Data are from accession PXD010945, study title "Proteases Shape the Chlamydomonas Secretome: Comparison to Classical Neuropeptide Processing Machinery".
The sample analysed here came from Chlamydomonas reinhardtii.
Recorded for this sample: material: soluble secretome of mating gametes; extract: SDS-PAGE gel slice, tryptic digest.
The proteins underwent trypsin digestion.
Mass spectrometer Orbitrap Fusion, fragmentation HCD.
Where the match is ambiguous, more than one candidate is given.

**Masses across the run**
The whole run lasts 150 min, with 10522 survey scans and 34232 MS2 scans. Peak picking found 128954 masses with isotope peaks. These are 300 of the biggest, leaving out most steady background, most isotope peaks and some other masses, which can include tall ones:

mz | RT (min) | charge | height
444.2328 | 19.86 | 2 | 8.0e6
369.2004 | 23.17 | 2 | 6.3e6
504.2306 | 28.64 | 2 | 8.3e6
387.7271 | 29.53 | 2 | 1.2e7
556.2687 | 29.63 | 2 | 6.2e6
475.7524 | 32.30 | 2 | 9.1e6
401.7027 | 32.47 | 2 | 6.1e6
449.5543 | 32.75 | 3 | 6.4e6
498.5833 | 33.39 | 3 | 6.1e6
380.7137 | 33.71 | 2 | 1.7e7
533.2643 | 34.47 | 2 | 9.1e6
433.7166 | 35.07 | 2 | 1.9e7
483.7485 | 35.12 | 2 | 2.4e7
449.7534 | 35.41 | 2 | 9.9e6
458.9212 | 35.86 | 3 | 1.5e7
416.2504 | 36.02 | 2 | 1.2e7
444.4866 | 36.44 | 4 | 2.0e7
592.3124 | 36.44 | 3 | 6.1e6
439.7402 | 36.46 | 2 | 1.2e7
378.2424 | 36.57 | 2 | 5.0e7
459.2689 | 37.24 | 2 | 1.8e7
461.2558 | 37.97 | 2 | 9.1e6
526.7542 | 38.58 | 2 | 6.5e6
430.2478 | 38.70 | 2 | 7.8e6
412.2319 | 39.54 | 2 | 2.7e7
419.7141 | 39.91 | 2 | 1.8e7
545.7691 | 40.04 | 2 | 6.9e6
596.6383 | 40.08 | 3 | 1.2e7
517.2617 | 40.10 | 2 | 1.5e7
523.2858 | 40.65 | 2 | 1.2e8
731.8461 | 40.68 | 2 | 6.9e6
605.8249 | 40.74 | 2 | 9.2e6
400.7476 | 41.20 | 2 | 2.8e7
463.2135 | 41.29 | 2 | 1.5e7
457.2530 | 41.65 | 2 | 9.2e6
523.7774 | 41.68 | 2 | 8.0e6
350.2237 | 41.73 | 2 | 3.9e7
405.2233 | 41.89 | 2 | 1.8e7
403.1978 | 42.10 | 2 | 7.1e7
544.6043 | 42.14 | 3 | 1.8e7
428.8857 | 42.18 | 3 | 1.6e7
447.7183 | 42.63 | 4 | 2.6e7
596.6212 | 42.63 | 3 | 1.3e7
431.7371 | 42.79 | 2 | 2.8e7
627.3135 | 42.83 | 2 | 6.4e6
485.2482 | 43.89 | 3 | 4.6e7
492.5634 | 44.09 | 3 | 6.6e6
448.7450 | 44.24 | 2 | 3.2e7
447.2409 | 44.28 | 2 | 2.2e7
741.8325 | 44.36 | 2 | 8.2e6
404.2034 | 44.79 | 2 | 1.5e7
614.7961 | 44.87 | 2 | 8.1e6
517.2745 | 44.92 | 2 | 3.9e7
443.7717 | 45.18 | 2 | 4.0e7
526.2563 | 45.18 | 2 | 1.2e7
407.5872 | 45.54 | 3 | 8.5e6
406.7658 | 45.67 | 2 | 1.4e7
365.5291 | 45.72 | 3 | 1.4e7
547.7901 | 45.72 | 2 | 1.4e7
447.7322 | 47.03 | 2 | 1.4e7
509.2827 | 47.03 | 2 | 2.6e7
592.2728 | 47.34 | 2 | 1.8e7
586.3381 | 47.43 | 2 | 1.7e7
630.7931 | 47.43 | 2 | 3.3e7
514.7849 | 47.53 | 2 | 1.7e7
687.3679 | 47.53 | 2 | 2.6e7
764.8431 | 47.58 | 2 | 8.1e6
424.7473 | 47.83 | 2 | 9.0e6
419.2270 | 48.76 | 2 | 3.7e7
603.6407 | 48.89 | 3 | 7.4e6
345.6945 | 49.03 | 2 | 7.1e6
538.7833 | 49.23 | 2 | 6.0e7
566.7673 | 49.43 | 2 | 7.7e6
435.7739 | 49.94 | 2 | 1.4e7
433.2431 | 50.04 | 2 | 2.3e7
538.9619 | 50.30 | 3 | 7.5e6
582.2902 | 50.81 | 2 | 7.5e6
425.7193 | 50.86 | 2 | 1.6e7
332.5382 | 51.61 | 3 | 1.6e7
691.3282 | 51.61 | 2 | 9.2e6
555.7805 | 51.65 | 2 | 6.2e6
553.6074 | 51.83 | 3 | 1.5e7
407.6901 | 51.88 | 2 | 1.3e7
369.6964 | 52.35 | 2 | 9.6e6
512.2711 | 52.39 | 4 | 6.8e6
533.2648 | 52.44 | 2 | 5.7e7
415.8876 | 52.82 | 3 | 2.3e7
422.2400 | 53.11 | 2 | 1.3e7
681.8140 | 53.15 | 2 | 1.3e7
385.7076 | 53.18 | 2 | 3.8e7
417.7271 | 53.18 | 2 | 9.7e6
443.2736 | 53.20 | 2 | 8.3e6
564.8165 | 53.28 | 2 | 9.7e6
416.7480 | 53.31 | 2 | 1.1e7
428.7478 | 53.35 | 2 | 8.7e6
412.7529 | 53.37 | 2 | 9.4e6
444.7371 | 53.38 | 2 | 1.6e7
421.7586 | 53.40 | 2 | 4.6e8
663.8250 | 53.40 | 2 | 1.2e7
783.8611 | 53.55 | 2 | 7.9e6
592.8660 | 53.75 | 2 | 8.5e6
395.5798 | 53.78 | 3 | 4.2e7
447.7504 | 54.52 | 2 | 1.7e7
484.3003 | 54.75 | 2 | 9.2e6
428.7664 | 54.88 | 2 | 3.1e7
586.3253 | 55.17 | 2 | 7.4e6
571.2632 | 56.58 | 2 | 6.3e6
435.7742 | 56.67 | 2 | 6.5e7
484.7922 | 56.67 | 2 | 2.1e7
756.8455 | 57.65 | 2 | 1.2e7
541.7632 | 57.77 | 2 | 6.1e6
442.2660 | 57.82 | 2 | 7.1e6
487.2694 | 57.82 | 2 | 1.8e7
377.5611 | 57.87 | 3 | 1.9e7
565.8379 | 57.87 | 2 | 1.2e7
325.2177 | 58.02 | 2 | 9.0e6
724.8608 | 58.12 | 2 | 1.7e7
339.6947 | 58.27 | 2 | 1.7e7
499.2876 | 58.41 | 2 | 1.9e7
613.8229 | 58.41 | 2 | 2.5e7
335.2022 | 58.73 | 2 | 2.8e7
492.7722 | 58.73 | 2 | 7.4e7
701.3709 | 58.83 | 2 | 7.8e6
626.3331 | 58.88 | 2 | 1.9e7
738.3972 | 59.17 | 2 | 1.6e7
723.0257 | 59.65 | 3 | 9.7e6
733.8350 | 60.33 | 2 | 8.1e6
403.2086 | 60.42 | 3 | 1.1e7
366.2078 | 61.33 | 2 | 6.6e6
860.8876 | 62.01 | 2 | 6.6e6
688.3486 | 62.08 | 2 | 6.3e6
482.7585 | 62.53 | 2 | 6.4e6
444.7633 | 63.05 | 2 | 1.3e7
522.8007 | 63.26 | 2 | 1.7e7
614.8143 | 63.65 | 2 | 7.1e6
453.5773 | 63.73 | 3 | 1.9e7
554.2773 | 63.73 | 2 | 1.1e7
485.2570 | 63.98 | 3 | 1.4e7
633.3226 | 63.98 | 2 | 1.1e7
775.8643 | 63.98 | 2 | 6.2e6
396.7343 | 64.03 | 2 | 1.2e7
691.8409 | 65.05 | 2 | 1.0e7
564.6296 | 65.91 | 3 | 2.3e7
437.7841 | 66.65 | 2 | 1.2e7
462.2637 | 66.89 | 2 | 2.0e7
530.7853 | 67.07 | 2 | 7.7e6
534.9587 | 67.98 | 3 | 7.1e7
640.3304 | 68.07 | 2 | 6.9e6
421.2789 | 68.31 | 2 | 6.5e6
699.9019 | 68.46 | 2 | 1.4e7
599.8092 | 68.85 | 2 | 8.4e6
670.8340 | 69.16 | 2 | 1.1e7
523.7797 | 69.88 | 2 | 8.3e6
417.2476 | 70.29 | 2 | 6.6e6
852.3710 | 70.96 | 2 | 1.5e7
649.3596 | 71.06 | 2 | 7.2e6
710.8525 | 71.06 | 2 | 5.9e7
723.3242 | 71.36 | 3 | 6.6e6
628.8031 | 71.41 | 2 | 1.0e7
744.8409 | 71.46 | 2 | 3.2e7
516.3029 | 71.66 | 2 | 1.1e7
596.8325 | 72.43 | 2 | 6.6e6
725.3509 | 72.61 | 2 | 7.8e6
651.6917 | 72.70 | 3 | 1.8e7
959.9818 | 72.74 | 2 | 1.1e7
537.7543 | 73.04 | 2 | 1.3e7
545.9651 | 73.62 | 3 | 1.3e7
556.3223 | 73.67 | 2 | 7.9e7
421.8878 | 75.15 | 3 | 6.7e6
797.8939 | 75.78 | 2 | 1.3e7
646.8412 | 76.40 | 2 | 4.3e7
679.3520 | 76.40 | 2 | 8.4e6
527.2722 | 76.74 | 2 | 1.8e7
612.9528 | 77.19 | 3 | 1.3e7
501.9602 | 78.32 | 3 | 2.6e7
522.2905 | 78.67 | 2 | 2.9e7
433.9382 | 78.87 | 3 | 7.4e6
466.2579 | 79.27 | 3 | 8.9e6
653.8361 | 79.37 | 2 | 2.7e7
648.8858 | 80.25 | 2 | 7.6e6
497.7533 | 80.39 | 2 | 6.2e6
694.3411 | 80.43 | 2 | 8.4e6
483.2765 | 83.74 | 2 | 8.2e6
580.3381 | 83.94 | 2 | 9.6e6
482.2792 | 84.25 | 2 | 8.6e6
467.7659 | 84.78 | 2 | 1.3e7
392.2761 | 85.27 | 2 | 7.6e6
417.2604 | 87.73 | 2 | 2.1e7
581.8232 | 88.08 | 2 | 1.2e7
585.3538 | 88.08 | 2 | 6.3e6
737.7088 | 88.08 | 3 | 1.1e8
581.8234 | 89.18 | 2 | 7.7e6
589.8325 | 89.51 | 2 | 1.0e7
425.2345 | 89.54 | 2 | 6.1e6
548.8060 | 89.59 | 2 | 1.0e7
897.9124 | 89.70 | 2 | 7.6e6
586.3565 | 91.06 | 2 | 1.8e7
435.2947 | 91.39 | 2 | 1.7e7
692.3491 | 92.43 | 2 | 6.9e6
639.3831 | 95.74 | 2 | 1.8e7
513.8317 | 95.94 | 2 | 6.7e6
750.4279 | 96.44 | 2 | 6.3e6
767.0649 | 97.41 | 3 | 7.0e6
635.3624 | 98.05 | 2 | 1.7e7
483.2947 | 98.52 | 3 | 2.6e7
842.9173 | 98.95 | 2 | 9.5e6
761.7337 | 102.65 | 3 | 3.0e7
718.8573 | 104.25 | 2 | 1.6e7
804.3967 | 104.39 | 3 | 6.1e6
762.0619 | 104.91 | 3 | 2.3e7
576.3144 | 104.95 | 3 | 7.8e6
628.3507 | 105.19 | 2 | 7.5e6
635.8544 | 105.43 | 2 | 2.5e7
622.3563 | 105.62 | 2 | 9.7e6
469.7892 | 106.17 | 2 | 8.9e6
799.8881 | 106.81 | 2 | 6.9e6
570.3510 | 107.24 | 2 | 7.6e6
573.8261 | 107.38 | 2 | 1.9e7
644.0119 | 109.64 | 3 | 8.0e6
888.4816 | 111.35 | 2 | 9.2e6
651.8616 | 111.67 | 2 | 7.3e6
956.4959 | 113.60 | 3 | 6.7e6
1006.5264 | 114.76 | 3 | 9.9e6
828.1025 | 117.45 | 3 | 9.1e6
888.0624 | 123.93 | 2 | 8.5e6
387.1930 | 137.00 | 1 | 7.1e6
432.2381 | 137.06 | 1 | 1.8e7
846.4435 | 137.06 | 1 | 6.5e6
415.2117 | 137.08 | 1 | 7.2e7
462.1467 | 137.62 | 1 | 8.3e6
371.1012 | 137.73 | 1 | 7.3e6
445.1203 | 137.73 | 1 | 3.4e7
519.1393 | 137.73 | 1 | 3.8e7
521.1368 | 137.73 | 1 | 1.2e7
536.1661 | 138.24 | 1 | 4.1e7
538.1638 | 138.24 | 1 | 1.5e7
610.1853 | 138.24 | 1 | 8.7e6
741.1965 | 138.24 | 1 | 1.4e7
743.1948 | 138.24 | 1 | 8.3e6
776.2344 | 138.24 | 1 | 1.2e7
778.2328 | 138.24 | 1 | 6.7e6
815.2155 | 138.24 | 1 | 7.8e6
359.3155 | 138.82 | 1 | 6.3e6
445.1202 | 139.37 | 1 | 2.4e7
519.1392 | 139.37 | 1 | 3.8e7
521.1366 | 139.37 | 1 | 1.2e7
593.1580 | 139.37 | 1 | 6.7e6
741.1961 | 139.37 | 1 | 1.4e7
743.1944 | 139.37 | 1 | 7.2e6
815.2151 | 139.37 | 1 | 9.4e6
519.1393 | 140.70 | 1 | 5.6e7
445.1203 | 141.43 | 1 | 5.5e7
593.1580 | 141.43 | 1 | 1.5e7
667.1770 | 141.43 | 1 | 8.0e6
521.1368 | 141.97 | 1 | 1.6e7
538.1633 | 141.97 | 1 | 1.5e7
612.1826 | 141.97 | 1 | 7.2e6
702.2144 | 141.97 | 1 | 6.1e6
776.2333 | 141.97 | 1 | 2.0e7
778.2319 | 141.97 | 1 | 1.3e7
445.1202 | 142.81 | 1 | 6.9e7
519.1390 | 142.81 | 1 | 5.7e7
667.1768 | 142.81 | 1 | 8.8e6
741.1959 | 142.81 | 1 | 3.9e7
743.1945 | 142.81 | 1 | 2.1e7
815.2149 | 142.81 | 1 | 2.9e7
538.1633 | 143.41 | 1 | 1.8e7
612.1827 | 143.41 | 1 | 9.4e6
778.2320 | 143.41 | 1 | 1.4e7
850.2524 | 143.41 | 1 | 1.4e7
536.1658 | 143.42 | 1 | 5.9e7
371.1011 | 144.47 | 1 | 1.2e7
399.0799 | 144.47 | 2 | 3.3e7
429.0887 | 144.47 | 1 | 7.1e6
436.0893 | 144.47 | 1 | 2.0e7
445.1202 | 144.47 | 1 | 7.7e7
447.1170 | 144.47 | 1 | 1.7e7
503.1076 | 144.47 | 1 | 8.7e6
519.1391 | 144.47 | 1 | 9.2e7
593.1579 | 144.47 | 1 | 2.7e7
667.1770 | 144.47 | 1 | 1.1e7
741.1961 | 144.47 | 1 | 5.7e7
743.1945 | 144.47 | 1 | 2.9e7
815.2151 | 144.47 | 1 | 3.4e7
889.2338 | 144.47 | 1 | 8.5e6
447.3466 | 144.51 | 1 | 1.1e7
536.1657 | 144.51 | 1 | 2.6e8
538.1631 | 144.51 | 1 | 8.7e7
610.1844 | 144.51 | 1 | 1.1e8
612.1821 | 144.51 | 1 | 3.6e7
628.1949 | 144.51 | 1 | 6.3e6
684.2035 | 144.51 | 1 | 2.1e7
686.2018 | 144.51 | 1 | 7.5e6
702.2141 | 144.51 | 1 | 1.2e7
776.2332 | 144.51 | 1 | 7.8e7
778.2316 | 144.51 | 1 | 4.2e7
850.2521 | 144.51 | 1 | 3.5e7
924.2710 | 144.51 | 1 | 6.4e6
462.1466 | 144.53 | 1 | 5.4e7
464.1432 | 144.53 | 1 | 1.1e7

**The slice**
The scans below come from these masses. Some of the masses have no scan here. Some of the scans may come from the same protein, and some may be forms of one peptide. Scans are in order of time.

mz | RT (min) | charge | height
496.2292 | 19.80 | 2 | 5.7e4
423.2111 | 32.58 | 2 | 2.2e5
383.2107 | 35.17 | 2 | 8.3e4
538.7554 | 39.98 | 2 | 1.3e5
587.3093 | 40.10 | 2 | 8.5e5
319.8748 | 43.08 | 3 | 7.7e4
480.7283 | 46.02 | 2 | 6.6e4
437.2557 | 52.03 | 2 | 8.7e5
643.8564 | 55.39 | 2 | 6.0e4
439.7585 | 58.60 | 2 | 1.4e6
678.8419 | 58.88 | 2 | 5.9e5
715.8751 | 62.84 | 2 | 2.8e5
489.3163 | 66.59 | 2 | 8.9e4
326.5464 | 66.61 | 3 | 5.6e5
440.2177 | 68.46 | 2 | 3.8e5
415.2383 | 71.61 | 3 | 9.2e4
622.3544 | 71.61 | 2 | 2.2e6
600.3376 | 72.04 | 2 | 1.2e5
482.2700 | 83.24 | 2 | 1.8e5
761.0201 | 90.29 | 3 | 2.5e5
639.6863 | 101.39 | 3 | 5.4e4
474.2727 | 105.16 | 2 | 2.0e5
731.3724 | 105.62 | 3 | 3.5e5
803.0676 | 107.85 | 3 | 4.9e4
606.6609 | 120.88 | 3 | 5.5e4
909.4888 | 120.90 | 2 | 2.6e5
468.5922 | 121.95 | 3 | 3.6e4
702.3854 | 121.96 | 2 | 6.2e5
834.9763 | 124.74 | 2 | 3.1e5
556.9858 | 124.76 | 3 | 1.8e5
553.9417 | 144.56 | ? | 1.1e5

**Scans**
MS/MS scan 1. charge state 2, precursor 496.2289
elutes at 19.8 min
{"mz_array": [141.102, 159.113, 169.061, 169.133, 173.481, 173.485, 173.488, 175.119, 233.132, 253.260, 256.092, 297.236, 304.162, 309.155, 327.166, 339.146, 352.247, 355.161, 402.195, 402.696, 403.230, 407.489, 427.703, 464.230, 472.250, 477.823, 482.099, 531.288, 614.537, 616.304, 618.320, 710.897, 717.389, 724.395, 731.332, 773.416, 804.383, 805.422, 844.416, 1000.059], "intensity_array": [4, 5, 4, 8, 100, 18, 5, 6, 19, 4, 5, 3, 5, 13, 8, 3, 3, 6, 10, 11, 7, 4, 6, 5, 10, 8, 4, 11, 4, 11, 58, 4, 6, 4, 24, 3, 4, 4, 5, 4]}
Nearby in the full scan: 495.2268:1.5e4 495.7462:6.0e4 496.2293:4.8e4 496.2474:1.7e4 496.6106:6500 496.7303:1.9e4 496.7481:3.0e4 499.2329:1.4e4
Identified fragments: y1 (175.119); a2 (233.132); y2 (304.162); p-CH4SO++ (464.230); y4 (472.250); y6 (616.304); y7 (731.332); y8 (844.416)
Hits:
* M(ox)LN(deam)GSPAER: 99%
Source protein: Zeta-carotene desaturase (CHLRE_07g314150v5, A8I647)

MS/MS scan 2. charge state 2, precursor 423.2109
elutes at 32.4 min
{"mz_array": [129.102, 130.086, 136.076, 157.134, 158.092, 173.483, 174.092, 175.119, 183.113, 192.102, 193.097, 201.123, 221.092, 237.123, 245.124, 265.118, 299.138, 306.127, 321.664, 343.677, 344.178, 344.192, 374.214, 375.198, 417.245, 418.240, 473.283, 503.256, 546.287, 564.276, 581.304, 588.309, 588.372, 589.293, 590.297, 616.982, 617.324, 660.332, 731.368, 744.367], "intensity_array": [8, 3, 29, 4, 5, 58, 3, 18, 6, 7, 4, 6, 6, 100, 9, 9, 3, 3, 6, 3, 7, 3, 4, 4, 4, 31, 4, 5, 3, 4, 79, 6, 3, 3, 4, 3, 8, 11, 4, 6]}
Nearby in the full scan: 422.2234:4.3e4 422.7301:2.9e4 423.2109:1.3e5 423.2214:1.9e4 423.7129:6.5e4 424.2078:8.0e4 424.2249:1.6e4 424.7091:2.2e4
Identified fragments: Y immonium (136.076); y1-NH3 (158.092); y1 (175.119); int YG-CO (193.097); int YG (221.092); a2 (237.123); y2-NH3 (245.124); b2 (265.118); y3-NH3 (344.192); y4 (418.240); y5-NH3 (564.276); y5 (581.304); y6 (744.367)
Hits:
* TYYGVSR: 99%
Source protein: Uncharacterized protein (CHLRE_01g000900v5, A0A2K3E4Q3)

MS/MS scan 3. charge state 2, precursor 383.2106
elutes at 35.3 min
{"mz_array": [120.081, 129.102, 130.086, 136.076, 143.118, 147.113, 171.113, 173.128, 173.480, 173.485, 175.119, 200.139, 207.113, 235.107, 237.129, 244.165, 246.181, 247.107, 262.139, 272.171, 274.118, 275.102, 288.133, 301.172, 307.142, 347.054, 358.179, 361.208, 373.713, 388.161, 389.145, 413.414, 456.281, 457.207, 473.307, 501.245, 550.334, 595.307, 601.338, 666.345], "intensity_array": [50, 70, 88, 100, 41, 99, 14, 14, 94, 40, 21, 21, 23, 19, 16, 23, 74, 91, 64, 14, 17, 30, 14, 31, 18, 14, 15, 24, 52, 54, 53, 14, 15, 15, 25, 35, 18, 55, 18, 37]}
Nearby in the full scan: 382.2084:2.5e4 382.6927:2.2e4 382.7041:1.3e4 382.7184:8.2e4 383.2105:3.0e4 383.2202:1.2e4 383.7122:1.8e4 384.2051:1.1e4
Identified fragments: F immonium (120.081); y1-H2O (129.102); y1-NH3 (130.086); a2 (143.118); y1 (147.113); b2 (171.113); y2 (262.139); y3 (361.208); y5 (595.307); y6 (666.345)
Hits:
* VASFVDK: 99%
Source protein: Zeta-carotene desaturase (CHLRE_07g314150v5, A8I647)

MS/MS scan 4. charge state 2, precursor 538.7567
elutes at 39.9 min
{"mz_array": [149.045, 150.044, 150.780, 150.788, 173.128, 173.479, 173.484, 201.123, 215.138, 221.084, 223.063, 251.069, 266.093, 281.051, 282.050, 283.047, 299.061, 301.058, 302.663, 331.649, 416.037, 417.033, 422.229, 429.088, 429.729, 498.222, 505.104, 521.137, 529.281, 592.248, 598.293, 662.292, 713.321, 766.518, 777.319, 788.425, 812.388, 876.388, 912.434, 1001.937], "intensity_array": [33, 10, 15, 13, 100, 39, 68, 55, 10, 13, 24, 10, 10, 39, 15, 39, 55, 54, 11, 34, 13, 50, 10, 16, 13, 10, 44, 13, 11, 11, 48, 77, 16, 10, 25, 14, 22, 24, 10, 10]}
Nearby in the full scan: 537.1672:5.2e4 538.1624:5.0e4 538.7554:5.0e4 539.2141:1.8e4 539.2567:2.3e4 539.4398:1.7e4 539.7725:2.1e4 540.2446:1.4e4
Identified fragments: a2 (173.128); b2 (201.123); y6++ (331.649); y6-CH4SO (598.293); y6 (662.292); y7-CH4SO (713.321); y7 (777.319); y8-CH4SO (812.388); y8 (876.388)
Hits:
* SLVDPEGGM(ox)R: 90%
Source protein: Zeta-carotene desaturase (CHLRE_07g314150v5, A8I647)

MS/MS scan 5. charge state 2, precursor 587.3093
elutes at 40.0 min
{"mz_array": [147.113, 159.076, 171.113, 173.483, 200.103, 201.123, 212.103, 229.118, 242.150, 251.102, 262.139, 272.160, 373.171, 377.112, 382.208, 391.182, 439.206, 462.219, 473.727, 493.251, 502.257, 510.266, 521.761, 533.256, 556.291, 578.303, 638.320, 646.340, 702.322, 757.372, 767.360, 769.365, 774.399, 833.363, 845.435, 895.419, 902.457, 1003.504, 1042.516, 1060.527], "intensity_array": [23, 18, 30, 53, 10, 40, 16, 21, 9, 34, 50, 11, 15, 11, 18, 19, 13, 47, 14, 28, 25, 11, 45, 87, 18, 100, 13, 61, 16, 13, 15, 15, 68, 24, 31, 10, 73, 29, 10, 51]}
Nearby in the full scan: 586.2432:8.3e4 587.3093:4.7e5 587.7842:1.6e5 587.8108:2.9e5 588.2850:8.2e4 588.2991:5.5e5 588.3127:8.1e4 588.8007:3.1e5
Identified fragments: y1 (147.113); int GT (159.076); b2 (171.113); int AQ (200.103); int QL (242.150); y2 (262.139); b3 (272.160); y3-H2O (373.171); b5-H2O (382.208); y3 (391.182); y4 (462.219); y10-H2O++ (493.251); y10++ (502.257); b6-H2O (510.266); y11-H2O++ (521.761); y5 (533.256); p-H2O++ (578.303); y6 (646.340); y7-NH3 (757.372); y7 (774.399); y8 (845.435); y9 (902.457); y10 (1003.504); y11-H2O (1042.516); y11 (1060.527)
Hits:
* LGTGAQLAAEDK: 99%
Source protein: Uncharacterized protein (CHLRE_06g298350v5, A8IP37)

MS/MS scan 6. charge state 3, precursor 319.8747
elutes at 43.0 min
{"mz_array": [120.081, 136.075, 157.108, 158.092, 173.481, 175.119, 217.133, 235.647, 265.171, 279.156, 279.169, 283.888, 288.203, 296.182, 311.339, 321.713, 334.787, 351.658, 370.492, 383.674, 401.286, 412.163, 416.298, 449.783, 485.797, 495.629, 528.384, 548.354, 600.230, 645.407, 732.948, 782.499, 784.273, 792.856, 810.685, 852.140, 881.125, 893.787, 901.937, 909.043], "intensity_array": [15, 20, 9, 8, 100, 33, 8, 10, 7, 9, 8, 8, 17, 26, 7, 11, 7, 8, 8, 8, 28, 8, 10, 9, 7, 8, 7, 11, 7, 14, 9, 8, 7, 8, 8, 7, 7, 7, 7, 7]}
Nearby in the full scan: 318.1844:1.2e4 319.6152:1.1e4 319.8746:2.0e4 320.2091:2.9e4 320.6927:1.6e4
Identified fragments: F immonium (120.081); b2++ (157.108); y1-NH3 (158.092); y1 (175.119); b4++ (279.169); y2 (288.203); b2-NH3 (296.182); y3 (401.286); y4 (548.354); y5 (645.407)
Hits:
* RRPFLIR: 99%
Source protein: Uncharacterized protein (CHLRE_06g298350v5, A8IP37)

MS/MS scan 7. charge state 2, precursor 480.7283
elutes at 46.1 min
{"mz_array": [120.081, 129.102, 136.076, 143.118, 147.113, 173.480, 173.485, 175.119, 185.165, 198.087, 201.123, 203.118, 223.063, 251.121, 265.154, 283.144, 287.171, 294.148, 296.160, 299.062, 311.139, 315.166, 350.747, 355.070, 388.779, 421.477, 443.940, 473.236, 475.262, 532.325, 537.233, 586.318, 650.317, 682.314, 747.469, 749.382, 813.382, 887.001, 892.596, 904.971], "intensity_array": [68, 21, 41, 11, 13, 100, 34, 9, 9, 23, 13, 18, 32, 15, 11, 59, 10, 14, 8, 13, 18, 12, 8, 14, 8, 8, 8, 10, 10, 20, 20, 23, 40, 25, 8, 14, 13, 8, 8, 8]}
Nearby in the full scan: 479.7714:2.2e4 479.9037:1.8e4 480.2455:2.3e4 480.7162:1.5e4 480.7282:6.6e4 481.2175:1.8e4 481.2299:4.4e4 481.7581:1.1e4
Identified fragments: F immonium (120.081); y1-H2O (129.102); Y immonium (136.076); y1 (147.113); a2 (283.144); y2 (294.148); b2 (311.139); y4-CH4SO (473.236); y4 (537.233); y5-CH4SO (586.318); y5 (650.317); y6-CH4SO (749.382); y6 (813.382)
Hits:
* FYINEM(ox)K: 99%
Source protein: Zeta-carotene desaturase (CHLRE_07g314150v5, A8I647)

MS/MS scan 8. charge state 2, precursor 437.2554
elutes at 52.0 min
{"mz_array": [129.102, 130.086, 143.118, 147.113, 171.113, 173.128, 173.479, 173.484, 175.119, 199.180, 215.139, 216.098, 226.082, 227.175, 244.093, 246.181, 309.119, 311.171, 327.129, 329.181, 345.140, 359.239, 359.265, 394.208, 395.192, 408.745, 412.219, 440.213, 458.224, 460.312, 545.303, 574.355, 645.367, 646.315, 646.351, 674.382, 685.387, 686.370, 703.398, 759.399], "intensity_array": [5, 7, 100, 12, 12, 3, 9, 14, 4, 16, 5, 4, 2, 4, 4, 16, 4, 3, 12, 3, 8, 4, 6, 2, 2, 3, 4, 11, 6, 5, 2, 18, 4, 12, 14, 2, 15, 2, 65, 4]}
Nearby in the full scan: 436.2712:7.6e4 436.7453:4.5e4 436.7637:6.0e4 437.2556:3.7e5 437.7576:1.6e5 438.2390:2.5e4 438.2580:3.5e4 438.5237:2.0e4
Identified fragments: y1-H2O (129.102); y1-NH3 (130.086); a2 (143.118); y1 (147.113); b2 (171.113); int TL (215.139); int NT (216.098); int EN-H2O (226.082); int EN (244.093); y2 (246.181); int NTL-H2O (311.171); int ENT-H2O (327.129); int NTL (329.181); int ENT (345.140); y3 (359.265); y7++ (408.745); int LENT (458.224); y4 (460.312); y5 (574.355); y6-H2O (685.387); y6-NH3 (686.370); y6 (703.398)
Hits:
* GLENTLVK: 99%
Source protein: Uncharacterized protein (CHLRE_06g298350v5, A8IP37)

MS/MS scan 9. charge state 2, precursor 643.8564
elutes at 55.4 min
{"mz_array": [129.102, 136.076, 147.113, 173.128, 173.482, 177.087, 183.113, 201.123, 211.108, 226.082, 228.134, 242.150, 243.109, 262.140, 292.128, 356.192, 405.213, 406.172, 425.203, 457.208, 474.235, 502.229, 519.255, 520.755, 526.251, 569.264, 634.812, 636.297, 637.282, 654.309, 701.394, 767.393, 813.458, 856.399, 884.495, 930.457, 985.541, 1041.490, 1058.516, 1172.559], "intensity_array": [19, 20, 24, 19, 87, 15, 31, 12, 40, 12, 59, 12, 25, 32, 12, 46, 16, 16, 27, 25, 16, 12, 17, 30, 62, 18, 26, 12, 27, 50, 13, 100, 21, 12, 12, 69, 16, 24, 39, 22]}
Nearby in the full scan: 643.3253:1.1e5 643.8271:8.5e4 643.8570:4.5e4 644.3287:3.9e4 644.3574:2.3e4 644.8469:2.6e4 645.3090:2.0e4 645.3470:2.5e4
Identified fragments: a2 (173.128); y2 (177.087); b2-H2O (183.113); b2 (201.123); b7 (701.394); y9 (813.458); y10 (884.495); y11 (985.541)
Hits:
* SLTTAARPLAGASA: 90%
Source protein: Zeta-carotene desaturase (CHLRE_07g314150v5, A8I647)
Looks chimeric with: LNQYLQTYDK, charge 2, m/z 643.33; its peaks: y1 (147.113); b2 (228.134); y2 (262.140); b3 (356.192); y3 (425.203); b4 (519.255); y4 (526.251); y5 (654.309); y6 (767.393); y7 (930.457); y8 (1058.516); y9 (1172.559)

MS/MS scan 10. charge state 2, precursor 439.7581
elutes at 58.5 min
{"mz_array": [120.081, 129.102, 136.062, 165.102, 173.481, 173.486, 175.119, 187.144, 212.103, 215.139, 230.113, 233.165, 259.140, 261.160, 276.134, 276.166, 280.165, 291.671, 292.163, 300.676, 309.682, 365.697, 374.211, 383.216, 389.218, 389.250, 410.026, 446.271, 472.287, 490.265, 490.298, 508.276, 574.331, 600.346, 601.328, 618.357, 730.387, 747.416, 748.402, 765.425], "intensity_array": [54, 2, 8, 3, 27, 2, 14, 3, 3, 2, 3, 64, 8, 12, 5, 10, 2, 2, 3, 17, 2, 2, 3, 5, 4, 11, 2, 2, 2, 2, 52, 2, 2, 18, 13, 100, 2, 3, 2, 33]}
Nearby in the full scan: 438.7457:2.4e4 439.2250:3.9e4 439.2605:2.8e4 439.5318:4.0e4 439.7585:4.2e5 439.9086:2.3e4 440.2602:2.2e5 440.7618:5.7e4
Identified fragments: F immonium (120.081); y1 (175.119); int TL-CO (187.144); int QT-H2O (212.103); int TL (215.139); int QT (230.113); a2 (233.165); y2-NH3 (259.140); b2 (261.160); int FQ (276.134); y2 (276.166); y5-H2O++ (300.676); y5++ (309.682); y6-H2O++ (374.211); y6++ (383.216); b3 (389.218); y3 (389.250); y4-H2O (472.287); b4 (490.265); y4 (490.298); y5-H2O (600.346); y5-NH3 (601.328); y5 (618.357); y6-H2O (747.416); y6-NH3 (748.402); y6 (765.425)
Hits:
* LFQTLTR: 99%
Source protein: Uncharacterized protein (CHLRE_06g298350v5, A8IP37)

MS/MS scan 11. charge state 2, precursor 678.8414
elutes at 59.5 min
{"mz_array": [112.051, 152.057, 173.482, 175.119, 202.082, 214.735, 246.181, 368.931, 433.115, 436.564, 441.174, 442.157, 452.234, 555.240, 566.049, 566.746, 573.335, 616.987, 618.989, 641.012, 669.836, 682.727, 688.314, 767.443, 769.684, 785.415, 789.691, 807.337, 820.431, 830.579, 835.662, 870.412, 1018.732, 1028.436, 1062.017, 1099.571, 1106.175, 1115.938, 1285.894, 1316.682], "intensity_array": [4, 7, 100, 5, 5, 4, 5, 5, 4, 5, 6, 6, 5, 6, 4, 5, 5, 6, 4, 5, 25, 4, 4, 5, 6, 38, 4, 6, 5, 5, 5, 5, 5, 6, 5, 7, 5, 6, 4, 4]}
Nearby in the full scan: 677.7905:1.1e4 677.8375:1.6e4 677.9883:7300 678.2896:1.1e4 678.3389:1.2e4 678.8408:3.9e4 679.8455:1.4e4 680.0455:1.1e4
Identified fragments: y1 (175.119); b4-H2O (441.174); b4-NH3 (442.157); b5-NH3 (555.240); y5 (573.335); p-H2O++ (669.836); y7 (785.415); y10 (1099.571)
Hits:
* QESNLPDGEVLR: 90%
Source protein: Uncharacterized protein (CHLRE_06g298350v5, A8IP37)

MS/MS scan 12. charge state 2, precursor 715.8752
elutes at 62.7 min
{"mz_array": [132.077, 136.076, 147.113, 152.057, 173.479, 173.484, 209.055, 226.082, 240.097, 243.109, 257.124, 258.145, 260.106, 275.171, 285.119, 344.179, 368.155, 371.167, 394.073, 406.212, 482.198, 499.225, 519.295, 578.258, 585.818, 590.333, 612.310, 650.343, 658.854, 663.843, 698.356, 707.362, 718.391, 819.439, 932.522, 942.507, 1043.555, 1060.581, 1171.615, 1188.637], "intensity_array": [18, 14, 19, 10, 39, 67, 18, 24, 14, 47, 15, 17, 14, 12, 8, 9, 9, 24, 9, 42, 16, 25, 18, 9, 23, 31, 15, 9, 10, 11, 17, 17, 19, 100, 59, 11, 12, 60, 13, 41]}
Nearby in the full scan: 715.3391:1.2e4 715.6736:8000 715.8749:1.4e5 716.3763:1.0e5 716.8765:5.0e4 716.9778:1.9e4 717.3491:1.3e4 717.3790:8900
Identified fragments: y1 (147.113); b2-NH3 (226.082); b2 (243.109); int QQ (257.124); y2-NH3 (258.145); int MQ (260.106); y2 (275.171); b3 (371.167); y3 (406.212); b4-NH3 (482.198); b4 (499.225); y4 (519.295); y10-H2O++ (585.818); y5 (590.333); b5 (612.310); y11-NH3++ (650.343); y11++ (658.854); p-NH3++ (707.362); y6 (718.391); y7 (819.439); y8 (932.522); y9-NH3 (1043.555); y9 (1060.581); y10-NH3 (1171.615); y10 (1188.637)
Hits:
* NQQQITQALMQK: 99%
Source protein: Uncharacterized protein (CHLRE_06g298350v5, A8IP37)

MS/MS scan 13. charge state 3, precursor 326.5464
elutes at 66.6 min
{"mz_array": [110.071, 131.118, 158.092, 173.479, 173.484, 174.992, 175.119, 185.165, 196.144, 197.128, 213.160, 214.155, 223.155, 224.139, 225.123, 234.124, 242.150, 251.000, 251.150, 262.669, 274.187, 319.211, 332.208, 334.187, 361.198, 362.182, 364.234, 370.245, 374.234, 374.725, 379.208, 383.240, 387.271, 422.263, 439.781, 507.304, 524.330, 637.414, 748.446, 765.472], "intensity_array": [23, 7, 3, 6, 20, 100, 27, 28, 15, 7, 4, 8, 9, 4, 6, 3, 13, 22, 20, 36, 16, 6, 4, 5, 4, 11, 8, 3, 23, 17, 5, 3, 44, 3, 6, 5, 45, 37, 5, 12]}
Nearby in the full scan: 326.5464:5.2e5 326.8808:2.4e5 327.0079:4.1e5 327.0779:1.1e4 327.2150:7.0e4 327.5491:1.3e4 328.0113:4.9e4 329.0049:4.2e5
Identified fragments: H immonium (110.071); y1-NH3 (158.092); y1 (175.119); a2 (185.165); b2 (213.160); int IQ-CO (214.155); int LH-CO (223.155); int IQ (242.150); int LH (251.150); y4++ (262.669); y2 (274.187); y5++ (319.211); int LHL (364.234); y3-NH3 (370.245); y6-NH3++ (374.725); int QLH (379.208); y6++ (383.240); y3 (387.271); y7++ (439.781); y4-NH3 (507.304); y4 (524.330); y5 (637.414); y6-NH3 (748.446); y6 (765.472)
Hits:
* VIQLHLVR: 99%
Source protein: Chalcone-flavonone isomerase family protein (CHLRE_12g517100v5, A0A2K3D3T8)

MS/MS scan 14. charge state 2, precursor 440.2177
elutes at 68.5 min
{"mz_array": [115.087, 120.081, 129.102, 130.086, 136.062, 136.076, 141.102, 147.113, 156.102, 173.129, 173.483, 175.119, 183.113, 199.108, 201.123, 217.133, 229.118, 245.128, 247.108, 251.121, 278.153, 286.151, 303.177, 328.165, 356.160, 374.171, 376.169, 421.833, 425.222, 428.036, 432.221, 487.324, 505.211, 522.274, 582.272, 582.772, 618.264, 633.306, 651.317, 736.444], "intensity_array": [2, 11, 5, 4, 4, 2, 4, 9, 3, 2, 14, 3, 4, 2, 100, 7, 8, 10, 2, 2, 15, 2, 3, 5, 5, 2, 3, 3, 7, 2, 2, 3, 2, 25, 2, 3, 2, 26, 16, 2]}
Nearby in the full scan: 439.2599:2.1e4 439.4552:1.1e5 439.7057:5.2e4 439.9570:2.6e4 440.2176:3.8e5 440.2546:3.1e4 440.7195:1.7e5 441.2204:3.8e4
Identified fragments: F immonium (120.081); y1-H2O (129.102); y1-NH3 (130.086); y1 (147.113); a2 (201.123); int PF-CO (217.133); b2 (229.118); int PF (245.128); y2 (278.153); int EPF-H2O (356.160); int EPF (374.171); int PFM (376.169); y3 (425.222); int EPFM (505.211); y4 (522.274); y5-H2O (633.306); y5 (651.317)
Hits:
* DIEPFMK: 99%
Source protein: Uncharacterized protein (CHLRE_06g298350v5, A8IP37)

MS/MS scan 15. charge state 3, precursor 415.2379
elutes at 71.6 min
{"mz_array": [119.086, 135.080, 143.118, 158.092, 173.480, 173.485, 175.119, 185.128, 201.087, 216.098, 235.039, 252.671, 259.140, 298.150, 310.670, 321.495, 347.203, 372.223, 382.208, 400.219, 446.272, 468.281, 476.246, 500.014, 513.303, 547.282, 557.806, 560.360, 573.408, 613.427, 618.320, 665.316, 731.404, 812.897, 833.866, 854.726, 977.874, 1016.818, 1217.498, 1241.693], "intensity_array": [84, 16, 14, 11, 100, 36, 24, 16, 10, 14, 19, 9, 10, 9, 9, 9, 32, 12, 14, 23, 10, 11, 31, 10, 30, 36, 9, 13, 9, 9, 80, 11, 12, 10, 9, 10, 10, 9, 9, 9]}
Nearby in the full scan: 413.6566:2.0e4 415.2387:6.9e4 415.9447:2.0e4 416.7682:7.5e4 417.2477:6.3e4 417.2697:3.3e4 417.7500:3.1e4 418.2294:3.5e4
Identified fragments: y1-NH3 (158.092); y1 (175.119); b2 (185.128); y2-NH3 (259.140); y3 (347.203); a4 (372.223); b4-H2O (382.208); b4 (400.219); y4 (476.246); b5 (513.303); y5 (547.282); y6 (618.320); y7 (731.404)
Hits:
* LATNILAAEATR: 99%
Source protein: Uncharacterized protein (CHLRE_06g298350v5, A8IP37)

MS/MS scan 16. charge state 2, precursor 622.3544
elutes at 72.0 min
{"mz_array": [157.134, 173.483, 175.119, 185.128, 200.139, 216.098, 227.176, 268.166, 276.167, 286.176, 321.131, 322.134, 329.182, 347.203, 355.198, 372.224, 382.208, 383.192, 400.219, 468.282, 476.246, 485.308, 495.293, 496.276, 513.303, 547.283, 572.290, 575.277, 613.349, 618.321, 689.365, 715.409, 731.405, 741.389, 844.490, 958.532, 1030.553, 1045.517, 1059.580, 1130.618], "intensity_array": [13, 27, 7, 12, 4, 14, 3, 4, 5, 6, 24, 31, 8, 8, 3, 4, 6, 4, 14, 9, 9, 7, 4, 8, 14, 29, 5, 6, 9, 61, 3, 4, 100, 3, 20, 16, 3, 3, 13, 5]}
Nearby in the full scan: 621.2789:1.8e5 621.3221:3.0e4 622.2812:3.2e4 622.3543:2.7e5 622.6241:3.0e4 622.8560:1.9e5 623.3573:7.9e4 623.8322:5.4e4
The same neutral mass as scan 15, at another charge and at about the same time. Shared peaks include that scan's b4, b5, y1, y3, y4, y5, y6 and y7.
Identified fragments: a2 (157.134); y1 (175.119); b2 (185.128); int TN (216.098); int IL (227.176); b3-H2O (268.166); y2 (276.167); b3 (286.176); int TNI (329.182); y3 (347.203); a4 (372.224); b4-H2O (382.208); b4-NH3 (383.192); b4 (400.219); y4 (476.246); a5 (485.308); b5-H2O (495.293); b5-NH3 (496.276); b5 (513.303); y5 (547.283); p-H2O++ (613.349); y6 (618.321); y7 (731.405); y8 (844.490); y9 (958.532); y10 (1059.580); y11 (1130.618)
Hits:
* LATNILAAEATR: 99%
Source protein: Uncharacterized protein (CHLRE_06g298350v5, A8IP37)

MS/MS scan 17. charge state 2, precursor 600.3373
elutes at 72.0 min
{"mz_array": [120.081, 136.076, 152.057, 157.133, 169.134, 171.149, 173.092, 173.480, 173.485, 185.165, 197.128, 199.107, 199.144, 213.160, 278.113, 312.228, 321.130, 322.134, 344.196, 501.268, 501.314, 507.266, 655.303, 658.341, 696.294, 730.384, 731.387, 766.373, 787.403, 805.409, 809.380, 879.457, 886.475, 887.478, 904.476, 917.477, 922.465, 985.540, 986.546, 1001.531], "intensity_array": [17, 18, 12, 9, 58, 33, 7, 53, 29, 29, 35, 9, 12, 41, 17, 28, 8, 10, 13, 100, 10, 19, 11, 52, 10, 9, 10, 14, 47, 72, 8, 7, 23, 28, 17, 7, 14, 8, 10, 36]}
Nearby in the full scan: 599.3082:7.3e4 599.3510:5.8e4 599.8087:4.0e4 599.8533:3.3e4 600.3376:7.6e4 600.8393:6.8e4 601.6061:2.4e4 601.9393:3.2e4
Identified fragments: F immonium (120.081); int VP-CO (169.134); a2 (171.149); int VP (197.128); int PT (199.107); b2 (199.144); int PVF (344.196); y9++ (501.268); y6 (658.341); y7-H2O (787.403); y7 (805.409); y8-H2O (886.475); y8 (904.476); y9 (1001.531)
Hits:
* VVPVFPTDTPK: 90%
Source protein: phosphoribosylglycinamide formyltransferase 1 (CHLRE_12g550700v5, A0A2K3D664)
Looks chimeric with: VLVVGGGDGGVLR, charge 2, m/z 599.35; its peaks: b2 (213.160); b3 (312.228); y5 (501.314); y8 (730.384); y11 (985.540)

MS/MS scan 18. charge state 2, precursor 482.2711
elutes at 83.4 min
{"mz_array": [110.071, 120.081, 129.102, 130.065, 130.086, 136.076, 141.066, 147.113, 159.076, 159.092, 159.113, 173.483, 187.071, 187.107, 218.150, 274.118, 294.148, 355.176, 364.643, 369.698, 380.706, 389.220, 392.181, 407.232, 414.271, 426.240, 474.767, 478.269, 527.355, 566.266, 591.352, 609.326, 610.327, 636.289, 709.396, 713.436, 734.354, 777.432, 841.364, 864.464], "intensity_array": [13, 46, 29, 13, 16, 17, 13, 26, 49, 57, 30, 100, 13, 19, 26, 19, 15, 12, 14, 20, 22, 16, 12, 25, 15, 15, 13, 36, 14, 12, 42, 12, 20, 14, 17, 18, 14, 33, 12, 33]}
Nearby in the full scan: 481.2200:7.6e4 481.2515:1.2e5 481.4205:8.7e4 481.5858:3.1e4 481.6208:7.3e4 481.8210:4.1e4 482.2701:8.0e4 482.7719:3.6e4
Identified fragments: y1-H2O (129.102); y1-NH3 (130.086); y1 (147.113); W immonium (159.092); a2 (159.113); b2 (187.107); int SW (274.118); y2 (294.148); b3-H2O (355.176); y6-NH3++ (380.706); y6++ (389.220); y3 (407.232); y4-CH4SO (414.271); y4 (478.269); y5-CH4SO (527.355); y5 (591.352); y6-CH4SO (713.436); y6 (777.432); y7 (864.464)
Hits:
* VSWLALM(ox)K: 99%
Source protein: Uncharacterized protein (CHLRE_06g298350v5, A8IP37)

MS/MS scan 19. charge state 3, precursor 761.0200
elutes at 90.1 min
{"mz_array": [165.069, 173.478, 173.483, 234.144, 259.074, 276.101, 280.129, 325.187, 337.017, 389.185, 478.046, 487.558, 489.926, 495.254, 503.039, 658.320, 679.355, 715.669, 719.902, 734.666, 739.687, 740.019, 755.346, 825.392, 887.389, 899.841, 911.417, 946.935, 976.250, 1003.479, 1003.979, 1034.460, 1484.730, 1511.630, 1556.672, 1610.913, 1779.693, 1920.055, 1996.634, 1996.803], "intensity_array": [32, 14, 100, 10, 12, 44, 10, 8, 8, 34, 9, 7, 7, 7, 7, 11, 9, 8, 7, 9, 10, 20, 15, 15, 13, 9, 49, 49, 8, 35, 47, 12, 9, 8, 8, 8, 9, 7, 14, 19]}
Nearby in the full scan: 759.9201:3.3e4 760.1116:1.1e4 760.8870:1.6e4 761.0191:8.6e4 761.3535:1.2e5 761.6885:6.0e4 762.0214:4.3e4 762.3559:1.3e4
Identified fragments: y2 (234.144); b2-NH3 (259.074); b2 (276.101); b3-CH4SO (325.187); b3 (389.185); y4 (495.254); y5 (658.320); p-CH4SO+++ (739.687); p-CH4SO+++ isotope (740.019); p-NH3+++ (755.346); y14++ (825.392); y7 (887.389); y16++ (911.417); y17++ (946.935); y18++ (1003.479); y18++ isotope (1003.979); y8 (1034.460)
Hits:
* M(ox)QLAGDTASLDKFNDYFNSK: 90%
Source protein: Chalcone-flavonone isomerase family protein (CHLRE_12g517100v5, A0A2K3D3T8)

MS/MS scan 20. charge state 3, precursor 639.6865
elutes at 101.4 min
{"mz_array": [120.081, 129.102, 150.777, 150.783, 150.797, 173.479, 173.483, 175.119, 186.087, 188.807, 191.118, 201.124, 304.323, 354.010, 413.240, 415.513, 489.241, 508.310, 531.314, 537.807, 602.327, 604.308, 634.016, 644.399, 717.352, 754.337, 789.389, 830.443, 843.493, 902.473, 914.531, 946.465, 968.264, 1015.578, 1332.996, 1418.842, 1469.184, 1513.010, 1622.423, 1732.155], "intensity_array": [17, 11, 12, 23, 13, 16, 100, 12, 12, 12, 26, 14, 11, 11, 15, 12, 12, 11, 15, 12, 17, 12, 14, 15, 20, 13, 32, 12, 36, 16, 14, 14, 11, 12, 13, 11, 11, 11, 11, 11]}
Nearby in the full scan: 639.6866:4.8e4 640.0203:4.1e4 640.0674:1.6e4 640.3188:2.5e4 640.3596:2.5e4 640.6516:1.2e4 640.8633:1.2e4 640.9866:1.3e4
Identified fragments: F immonium (120.081); y1-H2O (129.102); y5 (531.314); b6 (604.308); p-NH3+++ (634.016); y6 (644.399); b8 (789.389); y8 (843.493); b9 (902.473); y9 (914.531); y10 (1015.578)
Hits:
* KGDFVGQGLTAAQLVDGLK: 90%
Source protein: phosphoribosylglycinamide formyltransferase 1 (CHLRE_12g550700v5, A0A2K3D664)

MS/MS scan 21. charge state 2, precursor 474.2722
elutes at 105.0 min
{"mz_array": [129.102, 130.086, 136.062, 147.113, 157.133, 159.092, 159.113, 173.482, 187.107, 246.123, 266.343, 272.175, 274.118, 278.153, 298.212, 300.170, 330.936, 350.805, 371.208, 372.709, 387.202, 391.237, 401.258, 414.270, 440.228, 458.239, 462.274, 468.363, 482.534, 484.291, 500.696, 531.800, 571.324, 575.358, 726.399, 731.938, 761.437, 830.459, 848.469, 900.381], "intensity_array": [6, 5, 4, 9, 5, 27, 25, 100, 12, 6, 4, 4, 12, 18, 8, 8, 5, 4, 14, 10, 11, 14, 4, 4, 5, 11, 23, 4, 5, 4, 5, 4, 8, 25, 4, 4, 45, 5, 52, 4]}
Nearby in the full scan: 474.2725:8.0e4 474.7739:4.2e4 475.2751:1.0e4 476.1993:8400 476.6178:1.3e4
Compared with scan 18, the neutral mass is about 16.00 Da lighter. The peaks in common include that scan's b2 and y1. Moved by the same mass: that scan's y2 to 278.153, y3 to 391.237, y4 to 462.274, y5 to 575.358, y6 to 761.437.
Identified fragments: y1-H2O (129.102); y1-NH3 (130.086); y1 (147.113); W immonium (159.092); a2 (159.113); b2 (187.107); int SW-CO (246.123); int WL-CO (272.175); int SW (274.118); y2 (278.153); int LAL (298.212); int WL (300.170); int WLA (371.208); y6-NH3++ (372.709); int SWL (387.202); y3 (391.237); int SWLA (458.239); y4 (462.274); int WLAL (484.291); y5 (575.358); y6 (761.437); y7-H2O (830.459); y7 (848.469)
Hits:
* VSWLALMK: 99%
Source protein: Uncharacterized protein (CHLRE_06g298350v5, A8IP37)

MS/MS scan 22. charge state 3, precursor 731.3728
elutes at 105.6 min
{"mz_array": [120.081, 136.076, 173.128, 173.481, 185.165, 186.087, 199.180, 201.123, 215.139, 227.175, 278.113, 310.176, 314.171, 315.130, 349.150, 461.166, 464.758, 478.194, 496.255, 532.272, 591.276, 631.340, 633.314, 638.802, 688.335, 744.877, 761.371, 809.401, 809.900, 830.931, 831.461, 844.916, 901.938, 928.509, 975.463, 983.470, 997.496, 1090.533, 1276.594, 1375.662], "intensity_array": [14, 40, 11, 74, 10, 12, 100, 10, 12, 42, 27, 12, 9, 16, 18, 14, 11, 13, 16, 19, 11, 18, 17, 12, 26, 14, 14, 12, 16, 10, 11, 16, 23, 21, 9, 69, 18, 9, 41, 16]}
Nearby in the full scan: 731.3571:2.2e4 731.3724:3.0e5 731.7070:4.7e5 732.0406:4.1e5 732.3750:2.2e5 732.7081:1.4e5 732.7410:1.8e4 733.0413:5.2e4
Identified fragments: Y immonium (136.076); int NA (186.087); a2 (199.180); int TI (215.139); b2 (227.175); int YN (278.113); y2 (310.176); int AEI (314.171); int NAE (315.130); int YNA (349.150); int YNAE (478.194); y3 (496.255); y4 (633.314); y10++ (638.802); y11++ (688.335); y12++ (744.877); y5 (761.371); y13++ (809.401); y13++ isotope (809.900); y14++ (844.916); y15++ (901.938); y16++ (983.470); y8 (1090.533); y10 (1276.594); y11 (1375.662)
Hits:
* LLYNAEIVGEDTIQHWYK: 99%
Source protein: Uncharacterized protein (CHLRE_06g298350v5, A8IP37)

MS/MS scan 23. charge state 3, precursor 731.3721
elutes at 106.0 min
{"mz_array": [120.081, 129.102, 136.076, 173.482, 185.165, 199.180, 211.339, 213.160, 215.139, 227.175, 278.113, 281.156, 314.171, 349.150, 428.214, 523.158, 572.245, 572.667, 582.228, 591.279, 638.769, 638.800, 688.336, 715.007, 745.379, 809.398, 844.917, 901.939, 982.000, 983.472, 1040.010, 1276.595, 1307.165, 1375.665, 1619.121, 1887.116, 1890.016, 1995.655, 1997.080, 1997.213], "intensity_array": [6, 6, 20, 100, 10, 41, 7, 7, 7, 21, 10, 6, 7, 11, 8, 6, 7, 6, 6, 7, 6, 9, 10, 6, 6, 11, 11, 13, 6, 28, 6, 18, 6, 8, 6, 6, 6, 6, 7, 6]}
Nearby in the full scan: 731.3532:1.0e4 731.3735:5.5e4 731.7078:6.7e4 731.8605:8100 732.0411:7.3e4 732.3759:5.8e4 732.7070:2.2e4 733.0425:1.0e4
The same precursor as scan 22 and at about the same time. The peaks in common include that scan's y10, y10++, y11, y11++, y13++, y14++, y15++ and y16++.
Identified fragments: y1-H2O (129.102); Y immonium (136.076); int IV-CO (185.165); a2 (199.180); int IV (213.160); int TI (215.139); b2 (227.175); int YN (278.113); int AEI (314.171); int YNA (349.150); int NAEI (428.214); y10++ (638.800); y11++ (688.336); y13++ (809.398); y14++ (844.917); y15++ (901.939); y16++ (983.472); y17++ (1040.010); y10 (1276.595); y11 (1375.665)
Hits:
* LLYNAEIVGEDTIQHWYK: 90%
Source protein: Uncharacterized protein (CHLRE_06g298350v5, A8IP37)

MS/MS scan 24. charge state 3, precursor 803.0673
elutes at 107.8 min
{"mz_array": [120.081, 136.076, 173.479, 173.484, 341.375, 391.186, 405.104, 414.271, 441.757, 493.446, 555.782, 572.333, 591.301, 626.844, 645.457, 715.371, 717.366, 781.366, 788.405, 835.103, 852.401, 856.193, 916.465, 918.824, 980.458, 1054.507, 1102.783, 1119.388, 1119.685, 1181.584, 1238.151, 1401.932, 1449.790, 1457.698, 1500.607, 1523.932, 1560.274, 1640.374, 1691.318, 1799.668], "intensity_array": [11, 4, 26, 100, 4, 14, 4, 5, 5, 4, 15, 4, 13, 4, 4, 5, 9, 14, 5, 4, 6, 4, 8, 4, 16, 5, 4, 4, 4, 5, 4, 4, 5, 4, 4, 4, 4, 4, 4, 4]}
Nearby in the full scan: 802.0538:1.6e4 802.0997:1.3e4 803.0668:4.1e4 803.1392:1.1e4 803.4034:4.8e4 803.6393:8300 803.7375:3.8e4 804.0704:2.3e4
Identified fragments: F immonium (120.081); Y immonium (136.076); y6++ (391.186); b11++ (555.782); b12++ (591.301); y6-CH4SO (717.366); y6 (781.366); y7-CH4SO (788.405); y7 (852.401); y9-CH4SO (916.465); y9 (980.458); b12 (1181.584)
Hits:
* TPSAVAHFLGEAFVGAAPQM(ox)AYR: 60%
* anything else: 40%
Source protein: Uncharacterized protein (CHLRE_01g000900v5, A0A2K3E4Q3), if the peptide is right

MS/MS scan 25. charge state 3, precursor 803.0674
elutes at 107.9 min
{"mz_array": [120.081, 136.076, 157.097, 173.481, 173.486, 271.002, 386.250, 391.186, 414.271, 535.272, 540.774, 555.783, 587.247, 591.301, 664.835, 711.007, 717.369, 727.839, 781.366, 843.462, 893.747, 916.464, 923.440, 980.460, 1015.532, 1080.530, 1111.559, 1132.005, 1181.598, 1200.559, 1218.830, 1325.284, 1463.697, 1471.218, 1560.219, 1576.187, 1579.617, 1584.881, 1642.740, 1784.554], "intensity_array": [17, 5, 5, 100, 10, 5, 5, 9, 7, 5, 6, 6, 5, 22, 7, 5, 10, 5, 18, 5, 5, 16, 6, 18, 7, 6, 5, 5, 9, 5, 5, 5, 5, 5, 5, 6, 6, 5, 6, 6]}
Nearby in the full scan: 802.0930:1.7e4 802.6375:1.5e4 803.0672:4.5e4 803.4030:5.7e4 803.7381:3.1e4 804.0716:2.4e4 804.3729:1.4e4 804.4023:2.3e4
Identified fragments: F immonium (120.081); Y immonium (136.076); y6++ (391.186); b11++ (555.783); b12++ (591.301); b13++ (664.835); y6-CH4SO (717.369); y6 (781.366); y9-CH4SO (916.464); y8 (923.440); y9 (980.460); y10-CH4SO (1015.532); b12 (1181.598)
Hits:
* TPSAVAHFLGEAFVGAAPQM(ox)AYR: 90%
Source protein: Uncharacterized protein (CHLRE_01g000900v5, A0A2K3E4Q3)

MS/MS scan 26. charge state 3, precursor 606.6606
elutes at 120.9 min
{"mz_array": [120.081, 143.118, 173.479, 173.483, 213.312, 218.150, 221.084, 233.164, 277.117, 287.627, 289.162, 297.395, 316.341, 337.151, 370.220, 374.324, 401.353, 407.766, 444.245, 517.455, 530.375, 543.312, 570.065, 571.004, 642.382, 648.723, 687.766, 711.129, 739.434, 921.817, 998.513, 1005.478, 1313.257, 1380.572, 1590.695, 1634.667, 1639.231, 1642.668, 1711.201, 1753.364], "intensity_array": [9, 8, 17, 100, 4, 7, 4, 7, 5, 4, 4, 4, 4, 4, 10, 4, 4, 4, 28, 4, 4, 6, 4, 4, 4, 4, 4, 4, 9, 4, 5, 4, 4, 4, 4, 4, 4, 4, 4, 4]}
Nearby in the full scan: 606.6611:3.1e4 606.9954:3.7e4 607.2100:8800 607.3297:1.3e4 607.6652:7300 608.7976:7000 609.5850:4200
Identified fragments: F immonium (120.081); a2 (143.118); y2 (218.150); y7++ (370.220); y4 (444.245); y5 (543.312); y6 (642.382); y7 (739.434); y10 (998.513)
Hits:
* GLFEIFLGDSPVVPEAK: 90%
Source protein: Chalcone-flavonone isomerase family protein (CHLRE_12g517100v5, A0A2K3D3T8)

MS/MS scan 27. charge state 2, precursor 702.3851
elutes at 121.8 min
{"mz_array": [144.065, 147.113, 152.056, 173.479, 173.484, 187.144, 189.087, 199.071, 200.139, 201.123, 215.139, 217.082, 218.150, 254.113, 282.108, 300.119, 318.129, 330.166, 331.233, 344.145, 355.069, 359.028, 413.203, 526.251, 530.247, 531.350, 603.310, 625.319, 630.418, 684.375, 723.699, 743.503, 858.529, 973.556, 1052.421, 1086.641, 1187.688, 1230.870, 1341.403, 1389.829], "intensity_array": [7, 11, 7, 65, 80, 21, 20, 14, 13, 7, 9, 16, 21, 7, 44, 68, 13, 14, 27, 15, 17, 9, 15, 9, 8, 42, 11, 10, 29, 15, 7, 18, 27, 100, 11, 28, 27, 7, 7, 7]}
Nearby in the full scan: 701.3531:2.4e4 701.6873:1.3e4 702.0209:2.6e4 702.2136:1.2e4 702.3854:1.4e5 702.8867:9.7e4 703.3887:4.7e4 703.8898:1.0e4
Identified fragments: y1 (147.113); int TL-CO (187.144); a2 (189.087); b2-H2O (199.071); y2-H2O (200.139); y2-NH3 (201.123); int TL (215.139); b2 (217.082); y2 (218.150); b3-H2O (300.119); b3 (318.129); int TLD (330.166); y3 (331.233); int LDD (344.145); b4-H2O (413.203); y5 (531.350); y6 (630.418); y7 (743.503); y8 (858.529); y9 (973.556); y10 (1086.641); y11 (1187.688)
Hits:
* DTTLDDLVSILAK: 99%
Source protein: Uncharacterized protein (CHLRE_06g298350v5, A8IP37)

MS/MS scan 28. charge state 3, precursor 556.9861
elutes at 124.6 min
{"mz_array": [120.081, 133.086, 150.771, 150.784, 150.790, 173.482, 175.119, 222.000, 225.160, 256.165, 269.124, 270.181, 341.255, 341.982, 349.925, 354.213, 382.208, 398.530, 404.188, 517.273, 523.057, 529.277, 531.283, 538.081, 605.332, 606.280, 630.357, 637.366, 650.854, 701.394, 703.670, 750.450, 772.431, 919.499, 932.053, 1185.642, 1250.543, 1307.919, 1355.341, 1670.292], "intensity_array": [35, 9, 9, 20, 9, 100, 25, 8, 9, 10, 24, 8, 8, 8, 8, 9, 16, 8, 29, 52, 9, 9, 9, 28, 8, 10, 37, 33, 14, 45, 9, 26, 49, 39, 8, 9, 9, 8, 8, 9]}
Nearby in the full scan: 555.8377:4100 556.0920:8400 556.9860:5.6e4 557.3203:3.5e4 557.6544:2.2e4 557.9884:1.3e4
Identified fragments: F immonium (120.081); y1 (175.119); int GVV (256.165); int PGN (269.124); b3 (270.181); int PGNI (382.208); y3 (404.188); y4 (517.273); int PGNIF (529.277); y5 (630.357); b7 (637.366); y12++ (650.854); y6 (701.394); b8 (750.450); y7 (772.431); y8 (919.499); y11-H2O (1185.642)
Hits:
* IGVVPGNIFAALLNDR: 99%
Source protein: Uncharacterized protein (CHLRE_06g298350v5, A8IP37)

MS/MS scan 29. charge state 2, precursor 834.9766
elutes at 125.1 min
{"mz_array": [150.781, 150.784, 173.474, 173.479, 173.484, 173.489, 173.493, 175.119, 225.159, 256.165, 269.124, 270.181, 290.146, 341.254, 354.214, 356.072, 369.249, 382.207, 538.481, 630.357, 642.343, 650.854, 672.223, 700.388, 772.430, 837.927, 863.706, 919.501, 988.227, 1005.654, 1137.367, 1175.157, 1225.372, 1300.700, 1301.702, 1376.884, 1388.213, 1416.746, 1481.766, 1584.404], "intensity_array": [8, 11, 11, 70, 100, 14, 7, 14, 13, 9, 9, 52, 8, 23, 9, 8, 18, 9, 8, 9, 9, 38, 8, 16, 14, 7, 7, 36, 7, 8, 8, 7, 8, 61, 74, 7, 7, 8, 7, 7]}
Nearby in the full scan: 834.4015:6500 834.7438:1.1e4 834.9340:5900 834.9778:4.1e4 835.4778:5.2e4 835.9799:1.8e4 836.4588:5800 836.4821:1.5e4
Same neutral mass as scan 28, in a different charge state and at about the same time. The peaks in common include scan 28's b3, y1, y5, y7, y8 and y12++.
Identified fragments: y1 (175.119); int GVV (256.165); int PGN (269.124); b3 (270.181); y2 (290.146); a4 (341.254); b4 (369.249); int PGNI (382.207); y5 (630.357); y12-NH3++ (642.343); y12++ (650.854); y13++ (700.388); y7 (772.430); y8 (919.501); y12 (1300.700); y12 isotope (1301.702)
Hits:
* IGVVPGNIFAALLNDR: 90%
Source protein: Uncharacterized protein (CHLRE_06g298350v5, A8IP37)

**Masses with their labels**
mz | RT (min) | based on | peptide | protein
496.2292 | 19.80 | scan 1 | M(ox)LN(deam)GSPAER | Zeta-carotene desaturase (A8I647)
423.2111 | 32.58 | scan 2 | TYYGVSR | Uncharacterized protein (A0A2K3E4Q3)
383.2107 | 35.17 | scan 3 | VASFVDK | Zeta-carotene desaturase (A8I647)
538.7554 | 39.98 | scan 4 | SLVDPEGGM(ox)R | Zeta-carotene desaturase (A8I647)
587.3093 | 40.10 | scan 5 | LGTGAQLAAEDK | Uncharacterized protein (A8IP37)
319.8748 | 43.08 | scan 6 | RRPFLIR | Uncharacterized protein (A8IP37)
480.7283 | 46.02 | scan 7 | FYINEM(ox)K | Zeta-carotene desaturase (A8I647)
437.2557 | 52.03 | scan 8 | GLENTLVK | Uncharacterized protein (A8IP37)
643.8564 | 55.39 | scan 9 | SLTTAARPLAGASA | Zeta-carotene desaturase (A8I647)
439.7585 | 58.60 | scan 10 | LFQTLTR | Uncharacterized protein (A8IP37)
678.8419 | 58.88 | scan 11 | QESNLPDGEVLR | Uncharacterized protein (A8IP37)
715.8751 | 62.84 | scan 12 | NQQQITQALMQK | Uncharacterized protein (A8IP37)
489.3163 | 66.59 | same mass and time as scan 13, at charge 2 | VIQLHLVR | Chalcone-flavonone isomerase family protein (A0A2K3D3T8)
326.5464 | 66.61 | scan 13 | VIQLHLVR | Chalcone-flavonone isomerase family protein (A0A2K3D3T8)
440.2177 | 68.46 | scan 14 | DIEPFMK | Uncharacterized protein (A8IP37)
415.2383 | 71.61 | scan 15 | LATNILAAEATR | Uncharacterized protein (A8IP37)
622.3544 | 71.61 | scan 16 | LATNILAAEATR | Uncharacterized protein (A8IP37)
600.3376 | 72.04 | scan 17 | VVPVFPTDTPK | phosphoribosylglycinamide formyltransferase 1 (A0A2K3D664)
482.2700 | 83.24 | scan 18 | VSWLALM(ox)K | Uncharacterized protein (A8IP37)
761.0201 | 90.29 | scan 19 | M(ox)QLAGDTASLDKFNDYFNSK | Chalcone-flavonone isomerase family protein (A0A2K3D3T8)
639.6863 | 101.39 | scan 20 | KGDFVGQGLTAAQLVDGLK | phosphoribosylglycinamide formyltransferase 1 (A0A2K3D664)
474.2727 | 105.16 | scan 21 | VSWLALMK | Uncharacterized protein (A8IP37)
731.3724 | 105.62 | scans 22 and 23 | LLYNAEIVGEDTIQHWYK | Uncharacterized protein (A8IP37)
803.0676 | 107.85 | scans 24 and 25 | TPSAVAHFLGEAFVGAAPQM(ox)AYR | Uncharacterized protein (A0A2K3E4Q3)
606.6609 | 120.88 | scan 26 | GLFEIFLGDSPVVPEAK | Chalcone-flavonone isomerase family protein (A0A2K3D3T8)
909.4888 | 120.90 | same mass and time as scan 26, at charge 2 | GLFEIFLGDSPVVPEAK | Chalcone-flavonone isomerase family protein (A0A2K3D3T8)
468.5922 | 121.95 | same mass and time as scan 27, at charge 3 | DTTLDDLVSILAK | Uncharacterized protein (A8IP37)
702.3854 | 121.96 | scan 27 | DTTLDDLVSILAK | Uncharacterized protein (A8IP37)
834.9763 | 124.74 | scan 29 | IGVVPGNIFAALLNDR | Uncharacterized protein (A8IP37)
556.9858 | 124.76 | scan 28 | IGVVPGNIFAALLNDR | Uncharacterized protein (A8IP37)
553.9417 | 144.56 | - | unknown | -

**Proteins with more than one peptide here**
- Scans 1, 3, 4, 7 and 9: 5 peptides of Zeta-carotene desaturase (CHLRE_07g314150v5, A8I647). These scans cover residues 117-123, 178-184, 221-230, 296-304 and 569-582 of its 582 residues.
- Scans 2 and 25: 2 peptides of Uncharacterized protein (CHLRE_01g000900v5, A0A2K3E4Q3). These scans cover residues 109-131 and 304-310 of its 488 residues. Scan 24 may belong here too.
- Scans 5, 6, 8, 10, 11, 12, 14, 15, 16, 18, 21, 22, 23, 27, 28 and 29: 12 peptides of Uncharacterized protein (CHLRE_06g298350v5, A8IP37). These scans cover residues 86-97, 100-111, 120-141, 169-184, 206-218, 295-314, 322-333, 378-395 and 409-415 of its 425 residues.
- Scans 13, 19 and 26: 3 peptides of Chalcone-flavonone isomerase family protein (CHLRE_12g517100v5, A0A2K3D3T8). These scans cover residues 128-135, 154-173 and 222-238 of its 261 residues.
- Scans 17 and 20: 2 peptides of phosphoribosylglycinamide formyltransferase 1 (CHLRE_12g550700v5, A0A2K3D664). These scans cover residues 148-166 and 249-259 of its 299 residues.